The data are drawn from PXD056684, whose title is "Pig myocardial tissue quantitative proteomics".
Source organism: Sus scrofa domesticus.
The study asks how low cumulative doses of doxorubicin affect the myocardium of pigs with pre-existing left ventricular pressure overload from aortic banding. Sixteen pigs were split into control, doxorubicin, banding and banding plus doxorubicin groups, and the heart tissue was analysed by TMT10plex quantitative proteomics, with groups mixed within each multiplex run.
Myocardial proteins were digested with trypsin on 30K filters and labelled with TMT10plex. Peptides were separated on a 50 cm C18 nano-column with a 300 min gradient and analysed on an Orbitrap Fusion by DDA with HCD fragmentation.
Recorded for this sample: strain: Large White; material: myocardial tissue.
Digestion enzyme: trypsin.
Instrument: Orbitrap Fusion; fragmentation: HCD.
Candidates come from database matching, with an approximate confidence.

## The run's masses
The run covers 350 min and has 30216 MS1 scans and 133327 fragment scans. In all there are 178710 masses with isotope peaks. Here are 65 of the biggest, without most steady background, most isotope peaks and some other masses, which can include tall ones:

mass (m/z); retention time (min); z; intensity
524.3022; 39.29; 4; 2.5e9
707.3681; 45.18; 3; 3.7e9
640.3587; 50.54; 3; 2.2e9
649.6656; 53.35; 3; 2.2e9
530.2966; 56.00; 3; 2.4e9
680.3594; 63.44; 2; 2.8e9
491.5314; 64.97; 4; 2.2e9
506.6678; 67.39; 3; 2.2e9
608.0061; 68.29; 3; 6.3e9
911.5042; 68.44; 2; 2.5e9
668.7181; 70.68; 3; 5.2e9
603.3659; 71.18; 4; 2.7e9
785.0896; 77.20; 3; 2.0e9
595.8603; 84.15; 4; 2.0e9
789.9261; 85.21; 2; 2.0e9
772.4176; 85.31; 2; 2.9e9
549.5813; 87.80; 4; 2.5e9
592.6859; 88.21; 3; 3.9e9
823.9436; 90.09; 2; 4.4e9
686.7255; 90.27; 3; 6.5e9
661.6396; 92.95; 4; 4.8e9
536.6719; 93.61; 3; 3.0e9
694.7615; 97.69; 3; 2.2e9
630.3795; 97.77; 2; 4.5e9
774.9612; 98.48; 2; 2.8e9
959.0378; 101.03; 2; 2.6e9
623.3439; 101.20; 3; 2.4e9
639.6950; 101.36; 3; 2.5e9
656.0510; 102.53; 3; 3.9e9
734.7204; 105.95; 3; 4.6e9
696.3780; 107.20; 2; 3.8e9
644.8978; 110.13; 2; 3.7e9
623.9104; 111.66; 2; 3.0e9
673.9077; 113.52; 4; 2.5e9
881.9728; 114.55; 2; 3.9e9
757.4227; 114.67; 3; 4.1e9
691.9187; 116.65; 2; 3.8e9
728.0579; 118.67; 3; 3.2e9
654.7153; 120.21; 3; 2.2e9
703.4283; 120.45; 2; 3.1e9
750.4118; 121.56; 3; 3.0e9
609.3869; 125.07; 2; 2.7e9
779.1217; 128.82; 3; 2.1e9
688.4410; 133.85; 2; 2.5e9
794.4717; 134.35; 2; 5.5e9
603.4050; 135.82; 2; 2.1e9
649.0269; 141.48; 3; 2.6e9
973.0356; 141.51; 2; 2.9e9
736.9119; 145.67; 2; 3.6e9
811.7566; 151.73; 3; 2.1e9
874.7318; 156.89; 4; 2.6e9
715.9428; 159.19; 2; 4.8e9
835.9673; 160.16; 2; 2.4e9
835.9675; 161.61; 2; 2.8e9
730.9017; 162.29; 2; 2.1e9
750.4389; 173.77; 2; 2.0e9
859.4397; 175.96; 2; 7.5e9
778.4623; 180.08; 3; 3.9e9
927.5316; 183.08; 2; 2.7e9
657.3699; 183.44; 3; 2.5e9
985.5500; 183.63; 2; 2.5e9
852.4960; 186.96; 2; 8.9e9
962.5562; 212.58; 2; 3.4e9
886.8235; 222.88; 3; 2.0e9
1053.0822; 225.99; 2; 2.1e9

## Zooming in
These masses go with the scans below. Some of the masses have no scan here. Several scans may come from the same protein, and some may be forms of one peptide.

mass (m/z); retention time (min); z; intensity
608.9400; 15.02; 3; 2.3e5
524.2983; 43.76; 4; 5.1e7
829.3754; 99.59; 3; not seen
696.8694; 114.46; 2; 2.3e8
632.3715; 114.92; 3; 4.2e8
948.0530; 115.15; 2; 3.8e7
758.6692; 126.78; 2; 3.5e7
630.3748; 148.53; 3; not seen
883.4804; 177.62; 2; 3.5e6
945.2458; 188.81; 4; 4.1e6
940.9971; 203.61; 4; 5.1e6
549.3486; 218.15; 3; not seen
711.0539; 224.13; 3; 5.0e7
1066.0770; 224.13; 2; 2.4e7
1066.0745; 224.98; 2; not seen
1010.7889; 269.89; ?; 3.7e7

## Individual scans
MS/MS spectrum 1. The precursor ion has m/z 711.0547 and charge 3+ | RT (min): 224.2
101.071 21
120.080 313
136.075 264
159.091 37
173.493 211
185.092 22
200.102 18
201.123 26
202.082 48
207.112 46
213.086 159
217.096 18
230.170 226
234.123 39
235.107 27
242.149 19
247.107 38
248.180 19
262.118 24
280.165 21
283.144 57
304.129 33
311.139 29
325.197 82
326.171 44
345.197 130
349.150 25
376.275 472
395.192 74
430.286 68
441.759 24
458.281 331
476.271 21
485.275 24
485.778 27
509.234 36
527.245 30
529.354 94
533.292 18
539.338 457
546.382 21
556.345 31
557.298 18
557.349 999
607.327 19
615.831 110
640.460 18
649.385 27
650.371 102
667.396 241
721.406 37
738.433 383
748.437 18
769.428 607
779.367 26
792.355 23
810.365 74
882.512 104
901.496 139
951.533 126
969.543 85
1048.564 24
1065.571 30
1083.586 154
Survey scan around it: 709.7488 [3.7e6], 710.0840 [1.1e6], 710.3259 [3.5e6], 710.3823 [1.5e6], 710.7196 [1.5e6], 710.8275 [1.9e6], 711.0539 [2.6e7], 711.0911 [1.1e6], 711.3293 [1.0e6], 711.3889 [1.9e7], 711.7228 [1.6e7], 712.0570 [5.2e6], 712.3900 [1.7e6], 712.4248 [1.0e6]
Identified fragments: 376.275 is y1 +K[+229.1629]; 539.338 is y2 +Y; 667.396 is y3 +Q; 738.433 is y4 +A; 901.496 is y5 +Y; 1048.564 is y6 +F; 345.197 is b1 +[+229.1629]-D; 458.281 is b2 +L; 557.349 is b3 +V; 769.428 is b5 +PD; 882.512 is b6 +L; 969.543 is b7 +S; 1083.586 is b8 +N; 649.385 is y3-H2O; 650.371 is y3-NH3; 721.406 is y4-NH3; 951.533 is b7-H2O; 1065.571 is b8-H2O; 430.286 is a2; 529.354 is a3; 185.092 is PD-CO internal; 200.102 is AQ internal; 201.123 is LS internal; 202.082 is SN internal; 207.112 is YA-CO internal; 213.086 is PD internal; 234.123 is NF-CO internal; 235.107 is YA internal; 262.118 is NF internal; 283.144 is FY-CO internal; 311.139 is FY internal; 326.171 is PDL internal; 349.150 is SNF internal; 527.245 is PDLSN internal; 101.071 is imm Q; 120.080 is imm F; 136.075 is imm Y; 230.170 is whole tag
Putative peptide: [+229.1629]-DLVPDLSNFYAQYK[+229.1629] (confidence 0.99)
Source protein: Succinate dehydrogenase [ubiquinone] iron-sulfur subunit, mitochondrial (SDHB, Q007T0)

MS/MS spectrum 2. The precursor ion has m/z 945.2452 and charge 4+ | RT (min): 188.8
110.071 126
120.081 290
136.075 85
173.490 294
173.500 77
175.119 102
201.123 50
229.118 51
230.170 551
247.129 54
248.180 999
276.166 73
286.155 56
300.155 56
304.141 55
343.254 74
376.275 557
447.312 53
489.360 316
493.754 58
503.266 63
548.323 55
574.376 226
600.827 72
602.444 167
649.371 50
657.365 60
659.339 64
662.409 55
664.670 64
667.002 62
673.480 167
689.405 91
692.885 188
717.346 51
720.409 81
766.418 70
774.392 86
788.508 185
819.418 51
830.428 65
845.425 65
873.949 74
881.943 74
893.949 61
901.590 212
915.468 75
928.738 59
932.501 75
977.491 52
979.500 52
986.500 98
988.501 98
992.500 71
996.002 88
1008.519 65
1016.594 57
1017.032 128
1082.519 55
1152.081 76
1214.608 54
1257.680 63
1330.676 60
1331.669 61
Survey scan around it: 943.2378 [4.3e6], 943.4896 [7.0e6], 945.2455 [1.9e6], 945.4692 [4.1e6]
Identified fragments: 376.275 is y1 +K[+229.1629]; 489.360 is y2 +I; 602.444 is y3 +L; 673.480 is y4 +A; 788.508 is y5 +D; 901.590 is y6 +L; 503.266 is b3 +[+229.1629]-TGD; 881.943 is b11²⁺; 996.002 is b13²⁺ +ID; 300.155 is LDA internal; 110.071 is imm H; 136.075 is imm Y; 230.170 is whole tag
Putative peptide: [+229.1629]-TGDK[+229.1629]PHM[+15.9949]QTYEIDLNNC[+57.0215]GPMVLDALIK[+229.1629] selected as M+1 (confidence 0.70) / [+229.1629]-TGDK[+229.1629]P[+15.9949]HMQTYEIDLNNC[+57.0215]GPMVLDALIK[+229.1629] selected as M+1 (confidence 0.15) / [+229.1629]-TGDK[+229.1629]PHMQTYEIDLNNC[+57.0215]GPM[+15.9949]VLDALIK[+229.1629] selected as M+1 (confidence 0.05)
Source protein: Succinate dehydrogenase [ubiquinone] iron-sulfur subunit, mitochondrial (SDHB, Q007T0)

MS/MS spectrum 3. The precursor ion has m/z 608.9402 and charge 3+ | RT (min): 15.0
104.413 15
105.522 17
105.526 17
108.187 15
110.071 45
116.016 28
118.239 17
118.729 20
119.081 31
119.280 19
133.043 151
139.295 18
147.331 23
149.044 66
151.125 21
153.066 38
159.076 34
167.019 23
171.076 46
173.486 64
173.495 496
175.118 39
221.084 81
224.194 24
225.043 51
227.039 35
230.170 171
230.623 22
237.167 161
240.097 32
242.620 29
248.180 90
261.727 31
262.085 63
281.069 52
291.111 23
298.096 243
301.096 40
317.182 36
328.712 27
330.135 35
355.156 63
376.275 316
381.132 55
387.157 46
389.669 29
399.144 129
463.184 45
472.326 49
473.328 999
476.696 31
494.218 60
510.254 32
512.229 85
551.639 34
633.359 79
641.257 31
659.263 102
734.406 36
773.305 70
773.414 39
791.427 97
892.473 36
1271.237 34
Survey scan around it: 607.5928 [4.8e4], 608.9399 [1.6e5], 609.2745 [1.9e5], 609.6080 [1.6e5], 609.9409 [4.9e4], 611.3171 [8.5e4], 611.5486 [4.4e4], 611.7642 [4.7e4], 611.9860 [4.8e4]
Identified fragments: 376.275 is y1 +K[+229.1629]; 473.328 is y2 +P; 237.167 is y2²⁺; 633.359 is y3 +C[+57.0215]; 317.182 is y3²⁺; 734.406 is y4 +T; 791.427 is y5 +G; 892.473 is y6 +T; 298.096 is b2 +C[+57.0215]H; 399.144 is b3 +T; 512.229 is b4 +I; 659.263 is b5 +M[+15.9949]; 330.135 is b5²⁺; 773.305 is b6 +N; 387.157 is b6²⁺; 773.414 is y5-H2O; 381.132 is b3-H2O; 494.218 is b4-H2O; 641.257 is b5-H2O; 133.043 is a1; 159.076 is TG internal; 262.085 is M[+15.9949]N internal; 110.071 is imm H; 230.170 is whole tag
Putative peptide: C[+57.0215]HTIM[+15.9949]NC[+57.0215]TGTC[+57.0215]PK[+229.1629] (confidence 0.99)
Source protein: Succinate dehydrogenase [ubiquinone] iron-sulfur subunit, mitochondrial (SDHB, Q007T0)

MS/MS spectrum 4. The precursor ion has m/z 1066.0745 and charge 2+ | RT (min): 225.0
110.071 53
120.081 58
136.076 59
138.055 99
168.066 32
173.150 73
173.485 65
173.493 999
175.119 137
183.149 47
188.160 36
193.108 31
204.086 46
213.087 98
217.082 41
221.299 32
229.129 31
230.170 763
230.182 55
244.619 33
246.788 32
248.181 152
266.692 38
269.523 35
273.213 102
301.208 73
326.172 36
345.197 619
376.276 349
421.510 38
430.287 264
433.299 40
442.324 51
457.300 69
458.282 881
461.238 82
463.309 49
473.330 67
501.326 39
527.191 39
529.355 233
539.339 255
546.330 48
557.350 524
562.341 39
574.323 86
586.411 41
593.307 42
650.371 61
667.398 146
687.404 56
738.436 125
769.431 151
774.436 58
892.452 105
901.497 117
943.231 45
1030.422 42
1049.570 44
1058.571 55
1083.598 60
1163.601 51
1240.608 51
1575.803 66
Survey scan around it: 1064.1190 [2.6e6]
Same neutral mass as scan 1, at another charge. Recurring here: scan 1's b3, b5, b8, y1, y2, y3, y4 and y5.
Identified fragments: 376.276 is y1 +K[+229.1629]; 539.339 is y2 +Y; 667.398 is y3 +Q; 738.436 is y4 +A; 901.497 is y5 +Y; 345.197 is b1 +[+229.1629]-D; 458.282 is b2 +L; 557.350 is b3 +V; 769.431 is b5 +PD; 1083.598 is b8 +LSN; 650.371 is y3-NH3; 1575.803 is b12-NH3; 430.287 is a2; 529.355 is a3; 213.087 is PD internal; 326.172 is PDL internal; 120.081 is imm F; 136.076 is imm Y; 230.170 is whole tag
Putative peptide: [+229.1629]-DLVPDLSNFYAQYK[+229.1629] (confidence 0.99)
Source protein: Succinate dehydrogenase [ubiquinone] iron-sulfur subunit, mitochondrial (SDHB, Q007T0)

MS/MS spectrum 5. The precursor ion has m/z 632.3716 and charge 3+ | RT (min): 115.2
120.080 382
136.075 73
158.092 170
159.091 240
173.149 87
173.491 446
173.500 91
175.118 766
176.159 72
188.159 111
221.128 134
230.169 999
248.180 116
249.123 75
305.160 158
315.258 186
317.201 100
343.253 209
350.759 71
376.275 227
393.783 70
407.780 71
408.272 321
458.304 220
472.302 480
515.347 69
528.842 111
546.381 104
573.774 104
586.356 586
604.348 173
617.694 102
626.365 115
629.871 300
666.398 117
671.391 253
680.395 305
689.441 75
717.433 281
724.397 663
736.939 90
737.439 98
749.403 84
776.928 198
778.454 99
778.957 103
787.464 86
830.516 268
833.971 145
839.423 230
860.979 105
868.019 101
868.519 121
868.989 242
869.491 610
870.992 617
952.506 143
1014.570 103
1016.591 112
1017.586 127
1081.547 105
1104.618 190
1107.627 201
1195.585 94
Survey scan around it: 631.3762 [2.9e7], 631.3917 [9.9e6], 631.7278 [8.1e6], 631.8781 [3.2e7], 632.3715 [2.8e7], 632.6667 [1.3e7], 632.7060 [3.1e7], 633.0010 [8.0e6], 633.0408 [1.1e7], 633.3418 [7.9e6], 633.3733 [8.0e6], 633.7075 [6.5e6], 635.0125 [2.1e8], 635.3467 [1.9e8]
Identified fragments: 175.118 is y1 +R; 724.397 is y6; 839.423 is y7 +D; 952.506 is y8 +I; 1081.547 is y9 +E; 1195.585 is y10 +N; 776.928 is y11²⁺ +K[+229.1629]; 343.253 is b1 +[+229.1629]-I; 350.759 is b2²⁺ +K[+229.1629]; 407.780 is b3²⁺ +N; 472.302 is b4²⁺ +E; 528.842 is b5²⁺ +I; 586.356 is b6²⁺ +D; 629.871 is b7²⁺ +S; 680.395 is b8²⁺ +T; 736.939 is b9²⁺ +L; 787.464 is b10²⁺ +T; 158.092 is y1-NH3; 305.160 is y2-NH3; 671.391 is b8-H2O²⁺; 778.454 is b10-H2O²⁺; 315.258 is a1; 626.365 is precursor-H2O³⁺; 221.128 is TF-CO internal; 249.123 is TF internal; 120.080 is imm F; 230.169 is whole tag; 737.439 is b9²⁺ isotope; 778.957 is b10-H2O²⁺ isotope
Putative peptide: [+229.1629]-IK[+229.1629]NEIDSTLTFR (confidence 0.99)
Source protein: Succinate dehydrogenase [ubiquinone] iron-sulfur subunit, mitochondrial (SDHB, Q007T0)

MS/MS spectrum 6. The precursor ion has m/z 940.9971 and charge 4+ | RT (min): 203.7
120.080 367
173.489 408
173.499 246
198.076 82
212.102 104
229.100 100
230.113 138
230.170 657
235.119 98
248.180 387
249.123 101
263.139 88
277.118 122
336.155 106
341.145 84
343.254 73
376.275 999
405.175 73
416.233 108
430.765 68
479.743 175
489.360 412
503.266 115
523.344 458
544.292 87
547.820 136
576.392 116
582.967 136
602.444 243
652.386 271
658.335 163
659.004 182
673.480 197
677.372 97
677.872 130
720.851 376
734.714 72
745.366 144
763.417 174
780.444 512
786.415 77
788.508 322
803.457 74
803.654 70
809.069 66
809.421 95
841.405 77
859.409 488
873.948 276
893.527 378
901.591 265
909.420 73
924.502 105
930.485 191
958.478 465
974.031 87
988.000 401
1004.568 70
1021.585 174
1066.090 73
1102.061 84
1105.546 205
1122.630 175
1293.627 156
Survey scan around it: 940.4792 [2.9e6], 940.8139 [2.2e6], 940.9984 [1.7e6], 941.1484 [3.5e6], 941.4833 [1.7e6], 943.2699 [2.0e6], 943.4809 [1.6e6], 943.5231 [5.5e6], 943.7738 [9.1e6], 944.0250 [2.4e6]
Identified fragments: 376.275 is y1 +K[+229.1629]; 489.360 is y2 +I; 602.444 is y3 +L; 673.480 is y4 +A; 788.508 is y5 +D; 901.591 is y6 +L; 503.266 is b3 +[+229.1629]-TGD; 430.765 is b4²⁺ +K[+229.1629]; 547.820 is b6²⁺ +PH; 677.372 is b8²⁺ +MQ; 809.421 is b10²⁺ +TY; 873.948 is b11²⁺ +E; 582.967 is b11³⁺; 930.485 is b12²⁺ +I; 988.000 is b13²⁺ +D; 659.004 is b13³⁺; 734.714 is b15³⁺ +LN; 230.170 is whole tag; 677.872 is b8²⁺ isotope
Putative peptide: [+229.1629]-TGDK[+229.1629]PHMQTYEIDLNNC[+57.0215]GPMVLDALIK[+229.1629] (confidence 0.99)
Source protein: Succinate dehydrogenase [ubiquinone] iron-sulfur subunit, mitochondrial (SDHB, Q007T0)

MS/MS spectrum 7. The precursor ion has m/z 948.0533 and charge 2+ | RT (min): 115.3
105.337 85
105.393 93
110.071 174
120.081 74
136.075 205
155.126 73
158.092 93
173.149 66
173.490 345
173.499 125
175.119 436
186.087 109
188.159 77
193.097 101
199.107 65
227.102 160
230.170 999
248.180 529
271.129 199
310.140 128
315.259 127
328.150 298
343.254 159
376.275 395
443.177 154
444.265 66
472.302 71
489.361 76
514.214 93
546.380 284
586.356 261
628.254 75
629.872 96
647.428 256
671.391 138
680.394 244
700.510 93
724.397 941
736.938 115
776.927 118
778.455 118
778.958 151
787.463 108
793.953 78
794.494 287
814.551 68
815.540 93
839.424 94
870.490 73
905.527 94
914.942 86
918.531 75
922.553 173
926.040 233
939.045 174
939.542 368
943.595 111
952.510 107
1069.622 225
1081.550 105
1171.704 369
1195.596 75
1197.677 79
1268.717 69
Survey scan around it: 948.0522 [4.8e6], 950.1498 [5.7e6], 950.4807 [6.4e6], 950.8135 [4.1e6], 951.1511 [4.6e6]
Same neutral mass as scan 5, in a different charge state and at about the same time. Shared peaks include scan 5's b10²⁺, y1, y6, y7, y8, y9, y10 and y11²⁺.
Identified fragments: 175.119 is y1 +R; 724.397 is y6; 839.424 is y7 +D; 952.510 is y8 +I; 1081.550 is y9 +E; 1195.596 is y10 +N; 776.927 is y11²⁺ +K[+229.1629]; 343.254 is b1 +[+229.1629]-I; 700.510 is b2 +K[+229.1629]; 814.551 is b3 +N; 943.595 is b4 +E; 1171.704 is b6 +ID; 586.356 is b6²⁺; 629.872 is b7²⁺ +S; 680.394 is b8²⁺ +T; 736.938 is b9²⁺ +L; 787.463 is b10²⁺ +T; 158.092 is y1-NH3; 671.391 is b8-H2O²⁺; 778.455 is b10-H2O²⁺; 315.259 is a1; 939.045 is precursor-H2O²⁺; 939.542 is precursor-NH3²⁺; 120.081 is imm F; 230.170 is whole tag; 778.958 is b10-H2O²⁺ isotope
Putative peptide: [+229.1629]-IK[+229.1629]NEIDSTLTFR (confidence 0.99)
Source protein: Succinate dehydrogenase [ubiquinone] iron-sulfur subunit, mitochondrial (SDHB, Q007T0)

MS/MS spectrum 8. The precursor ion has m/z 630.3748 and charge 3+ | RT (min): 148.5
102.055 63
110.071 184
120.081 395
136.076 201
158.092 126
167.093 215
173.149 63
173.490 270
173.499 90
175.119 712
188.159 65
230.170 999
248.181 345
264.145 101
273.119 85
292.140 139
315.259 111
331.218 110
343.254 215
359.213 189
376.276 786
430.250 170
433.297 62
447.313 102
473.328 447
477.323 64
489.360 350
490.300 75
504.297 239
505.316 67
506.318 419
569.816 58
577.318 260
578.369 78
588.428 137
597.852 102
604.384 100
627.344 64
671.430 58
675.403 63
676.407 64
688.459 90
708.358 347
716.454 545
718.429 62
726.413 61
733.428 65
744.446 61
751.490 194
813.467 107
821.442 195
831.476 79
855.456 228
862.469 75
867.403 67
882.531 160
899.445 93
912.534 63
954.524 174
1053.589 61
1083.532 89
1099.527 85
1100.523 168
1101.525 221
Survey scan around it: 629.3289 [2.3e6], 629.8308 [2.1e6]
Identified fragments: 376.276 is y1 +K[+229.1629]; 489.360 is y2 +I; 588.428 is y3 +V; 751.490 is y4 +Y; 882.531 is y5 +M; 343.254 is b1 +[+229.1629]-I; 506.318 is b2 +Y; 716.454 is b4 +PL; 504.297 is b6²⁺ +PH[+57.0215]; 569.816 is b7²⁺ +M; 315.259 is a1; 688.459 is a4; 110.071 is imm H; 136.076 is imm Y; 230.170 is whole tag
Putative peptide: [+229.1629]-IYPLPH[+57.0215]MYVIK[+229.1629] (confidence 0.75)
Source protein: Succinate dehydrogenase [ubiquinone] iron-sulfur subunit, mitochondrial (SDHB, Q007T0), if the peptide is right

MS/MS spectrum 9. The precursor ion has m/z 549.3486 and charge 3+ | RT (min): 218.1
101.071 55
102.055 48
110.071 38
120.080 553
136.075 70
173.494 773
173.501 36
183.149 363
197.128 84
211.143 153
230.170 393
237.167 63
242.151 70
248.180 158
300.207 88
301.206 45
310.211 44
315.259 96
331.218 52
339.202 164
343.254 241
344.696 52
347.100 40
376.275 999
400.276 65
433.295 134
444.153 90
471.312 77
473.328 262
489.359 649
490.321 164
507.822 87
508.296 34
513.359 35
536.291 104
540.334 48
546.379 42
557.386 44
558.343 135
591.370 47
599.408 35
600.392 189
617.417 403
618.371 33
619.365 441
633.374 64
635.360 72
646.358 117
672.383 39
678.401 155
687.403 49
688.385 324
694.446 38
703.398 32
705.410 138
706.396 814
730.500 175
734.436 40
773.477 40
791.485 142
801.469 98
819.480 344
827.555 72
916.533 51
Identified fragments: 376.275 is y1 +K[+229.1629]; 489.359 is y2 +I; 617.417 is y3 +Q; 730.500 is y4 +L; 827.555 is y5 +P; 343.254 is b1 +[+229.1629]-L; 490.321 is b2 +F; 619.365 is b3 +E; 706.396 is b4 +S; 819.480 is b5 +L; 916.533 is b6 +P; 599.408 is y3-H2O; 600.392 is y3-NH3; 688.385 is b4-H2O; 801.469 is b5-H2O; 315.259 is a1; 591.370 is a3; 678.401 is a4; 791.485 is a5; 183.149 is LP-CO internal; 211.143 is LP internal; 242.151 is LQ internal; 339.202 is PLQ internal; 101.071 is imm Q; 102.055 is imm E; 120.080 is imm F; 230.170 is whole tag
Putative peptide: [+229.1629]-LFESLPLQIK[+229.1629] (confidence 0.99)
Source protein: phosphatidylinositol-3,4-bisphosphate 4-phosphatase (INPP4B, A0A8D0K4Y3)

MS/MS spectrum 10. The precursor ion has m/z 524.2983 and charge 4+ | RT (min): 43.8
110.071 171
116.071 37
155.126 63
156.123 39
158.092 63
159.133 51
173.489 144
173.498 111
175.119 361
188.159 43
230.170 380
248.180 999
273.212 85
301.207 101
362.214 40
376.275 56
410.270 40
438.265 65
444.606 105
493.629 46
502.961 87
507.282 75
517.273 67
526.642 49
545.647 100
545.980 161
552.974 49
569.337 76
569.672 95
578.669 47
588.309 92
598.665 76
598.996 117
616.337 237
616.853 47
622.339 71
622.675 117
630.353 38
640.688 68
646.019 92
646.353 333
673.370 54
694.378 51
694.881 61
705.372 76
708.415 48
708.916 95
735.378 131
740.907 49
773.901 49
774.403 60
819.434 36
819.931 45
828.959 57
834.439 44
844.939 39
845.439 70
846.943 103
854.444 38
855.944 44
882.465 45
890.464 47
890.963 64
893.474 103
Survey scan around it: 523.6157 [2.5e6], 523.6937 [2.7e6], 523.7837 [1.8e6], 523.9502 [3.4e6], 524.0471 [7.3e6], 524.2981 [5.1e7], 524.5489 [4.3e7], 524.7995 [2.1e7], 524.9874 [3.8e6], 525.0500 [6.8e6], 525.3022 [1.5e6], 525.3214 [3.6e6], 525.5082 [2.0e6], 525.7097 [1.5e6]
Identified fragments: no assignments
Putative peptide: unknown

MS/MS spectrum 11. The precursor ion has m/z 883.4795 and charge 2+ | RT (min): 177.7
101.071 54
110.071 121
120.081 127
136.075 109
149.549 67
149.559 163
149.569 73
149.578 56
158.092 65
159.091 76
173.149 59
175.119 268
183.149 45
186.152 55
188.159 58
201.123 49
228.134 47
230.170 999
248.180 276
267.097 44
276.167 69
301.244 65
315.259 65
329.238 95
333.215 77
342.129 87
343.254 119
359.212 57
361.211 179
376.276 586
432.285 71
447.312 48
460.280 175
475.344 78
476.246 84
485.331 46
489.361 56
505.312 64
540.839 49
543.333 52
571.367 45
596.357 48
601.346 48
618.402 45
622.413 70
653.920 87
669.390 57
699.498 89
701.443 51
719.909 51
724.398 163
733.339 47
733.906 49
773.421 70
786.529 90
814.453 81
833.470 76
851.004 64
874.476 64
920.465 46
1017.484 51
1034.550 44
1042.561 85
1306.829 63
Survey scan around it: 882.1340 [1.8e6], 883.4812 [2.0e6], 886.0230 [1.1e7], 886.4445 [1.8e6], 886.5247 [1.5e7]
Identified fragments: 175.119 is y1 +R; 724.398 is y6; 343.254 is b1 +[+229.1629]-I; 571.367 is b2 +K[+100.0160]; 814.453 is b4 +NE; 1042.561 is b6 +ID; 158.092 is y1-NH3; 315.259 is a1; 874.476 is precursor-H2O²⁺; 120.081 is imm F; 230.170 is whole tag
Putative peptide: [+229.1629]-IK[+100.0160]NEIDSTLTFR (confidence 0.40)
Source protein: Succinate dehydrogenase [ubiquinone] iron-sulfur subunit, mitochondrial (SDHB, Q007T0), if the peptide is right

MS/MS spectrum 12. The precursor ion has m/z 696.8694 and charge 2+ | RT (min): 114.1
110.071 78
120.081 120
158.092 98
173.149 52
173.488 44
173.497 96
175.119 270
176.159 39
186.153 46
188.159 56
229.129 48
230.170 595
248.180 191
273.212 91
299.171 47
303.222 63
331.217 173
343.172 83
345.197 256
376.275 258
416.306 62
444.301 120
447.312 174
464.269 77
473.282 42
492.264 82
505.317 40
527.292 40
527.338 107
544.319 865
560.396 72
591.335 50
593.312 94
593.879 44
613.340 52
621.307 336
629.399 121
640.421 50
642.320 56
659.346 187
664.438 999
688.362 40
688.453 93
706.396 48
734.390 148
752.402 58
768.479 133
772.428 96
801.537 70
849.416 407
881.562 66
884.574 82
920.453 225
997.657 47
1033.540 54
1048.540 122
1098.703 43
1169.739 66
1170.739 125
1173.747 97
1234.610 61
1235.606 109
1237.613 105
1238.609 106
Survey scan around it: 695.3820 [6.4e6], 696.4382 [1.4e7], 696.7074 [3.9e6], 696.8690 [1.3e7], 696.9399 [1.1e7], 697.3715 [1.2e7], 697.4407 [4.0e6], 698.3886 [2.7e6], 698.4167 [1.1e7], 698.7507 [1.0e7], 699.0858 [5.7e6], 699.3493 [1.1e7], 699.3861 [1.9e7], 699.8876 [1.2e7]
Identified fragments: 175.119 is y1 +R; 544.319 is y5; 772.428 is y7 +VE; 1048.540 is y9 +EF; 345.197 is b1 +[+229.1629]-D; 621.307 is b3 +EF; 849.416 is b5 +VE; 158.092 is y1-NH3; 229.129 is y2-NH3; 527.292 is y5-NH3; 593.312 is a3; 688.362 is precursor-NH3²⁺; 299.171 is LNA internal; 120.081 is imm F; 230.170 is whole tag
Putative peptide: [+229.1629]-DEFVELNAAR (confidence 0.40) / [+229.1629]-EDFVELNAAR (confidence 0.30)
Looks chimeric with: [+229.1629]-TLM[+15.9949]LQIAK[+229.1629] [z=2] - 376.275 is y1; 444.301 is b2; 447.312 is y2; 560.396 is y3; 591.335 is b3; 688.453 is y4; 801.537 is y5

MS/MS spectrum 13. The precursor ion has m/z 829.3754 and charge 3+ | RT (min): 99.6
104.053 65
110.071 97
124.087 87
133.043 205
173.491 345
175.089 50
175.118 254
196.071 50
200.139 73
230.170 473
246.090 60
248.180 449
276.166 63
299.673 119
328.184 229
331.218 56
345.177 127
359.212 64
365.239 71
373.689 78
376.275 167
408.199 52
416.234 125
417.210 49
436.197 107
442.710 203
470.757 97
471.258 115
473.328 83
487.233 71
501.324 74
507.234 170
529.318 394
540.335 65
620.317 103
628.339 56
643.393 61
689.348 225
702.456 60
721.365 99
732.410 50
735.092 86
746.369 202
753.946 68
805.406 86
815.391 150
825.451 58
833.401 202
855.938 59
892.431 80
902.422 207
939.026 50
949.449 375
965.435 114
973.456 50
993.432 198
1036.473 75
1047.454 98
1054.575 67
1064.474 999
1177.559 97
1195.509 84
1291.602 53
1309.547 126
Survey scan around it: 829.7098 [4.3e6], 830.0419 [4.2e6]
Identified fragments: 175.118 is y1 +R; 276.166 is y2 +T; 436.197 is y3 +C[+57.0215]; 507.234 is y4 +A; 620.317 is y5 +L; 721.365 is y6 +T; 892.431 is y8 +GN; 949.449 is y9 +G; 1177.559 is y11 +IN[+0.9840]; 1291.602 is y12 +N; 359.212 is b1 +[+229.1629]-E; 416.234 is b2 +G; 529.318 is b3 +I; 689.348 is b4 +C[+57.0215]; 746.369 is b5 +G; 833.401 is b6 +S; 993.432 is b7 +C[+57.0215]; 1064.474 is b8 +A; 1195.509 is b9 +M; 1309.547 is b10 +N; 1047.454 is y10-NH3; 815.391 is b6-H2O; 331.218 is a1; 501.324 is a3; 805.406 is a6; 965.435 is a7; 1036.473 is a8; 246.090 is MN internal; 104.053 is imm M; 133.043 is imm C(cam); 230.170 is whole tag
Putative peptide: [+229.1629]-EGIC[+57.0215]GSC[+57.0215]AMNIN[+0.9840]GGNTLAC[+57.0215]TR (confidence 0.90)
Source protein: Succinate dehydrogenase [ubiquinone] iron-sulfur subunit, mitochondrial (SDHB, Q007T0)

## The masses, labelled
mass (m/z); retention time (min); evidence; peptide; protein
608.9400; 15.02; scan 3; C[+57.0215]HTIM[+15.9949]NC[+57.0215]TGTC[+57.0215]PK[+229.1629]; SDHB
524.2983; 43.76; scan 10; not assigned; -
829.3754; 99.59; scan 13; [+229.1629]-EGIC[+57.0215]GSC[+57.0215]AMNIN[+0.9840]GGNTLAC[+57.0215]TR; SDHB
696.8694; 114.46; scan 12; [+229.1629]-DEFVELNAAR (only a guess); -
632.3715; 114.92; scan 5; [+229.1629]-IK[+229.1629]NEIDSTLTFR; SDHB
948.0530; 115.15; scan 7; [+229.1629]-IK[+229.1629]NEIDSTLTFR; SDHB
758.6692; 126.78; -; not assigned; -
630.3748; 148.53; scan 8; [+229.1629]-IYPLPH[+57.0215]MYVIK[+229.1629] (uncertain); SDHB, if the peptide is right
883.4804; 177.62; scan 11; [+229.1629]-IK[+100.0160]NEIDSTLTFR (only a guess); SDHB, if the peptide is right
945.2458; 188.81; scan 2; [+229.1629]-TGDK[+229.1629]PHM[+15.9949]QTYEIDLNNC[+57.0215]GPMVLDALIK[+229.1629] selected as M+1 (site uncertain); SDHB
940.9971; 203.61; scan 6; [+229.1629]-TGDK[+229.1629]PHMQTYEIDLNNC[+57.0215]GPMVLDALIK[+229.1629]; SDHB
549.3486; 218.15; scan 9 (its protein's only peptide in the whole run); [+229.1629]-LFESLPLQIK[+229.1629]; INPP4B (rests on one peptide)
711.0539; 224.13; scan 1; [+229.1629]-DLVPDLSNFYAQYK[+229.1629]; SDHB
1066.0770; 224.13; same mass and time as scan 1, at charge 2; [+229.1629]-DLVPDLSNFYAQYK[+229.1629]; SDHB
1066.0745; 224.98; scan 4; [+229.1629]-DLVPDLSNFYAQYK[+229.1629]; SDHB
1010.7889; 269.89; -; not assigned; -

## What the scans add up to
- Scans 1, 2, 3, 4, 5, 6, 7 and 13: 5 peptides of Succinate dehydrogenase [ubiquinone] iron-sulfur subunit, mitochondrial (SDHB, Q007T0). These scans cover residues 52-90, 95-115, 138-151 and 243-255 of its 280 residues. Scans 8 and 11 may belong here too.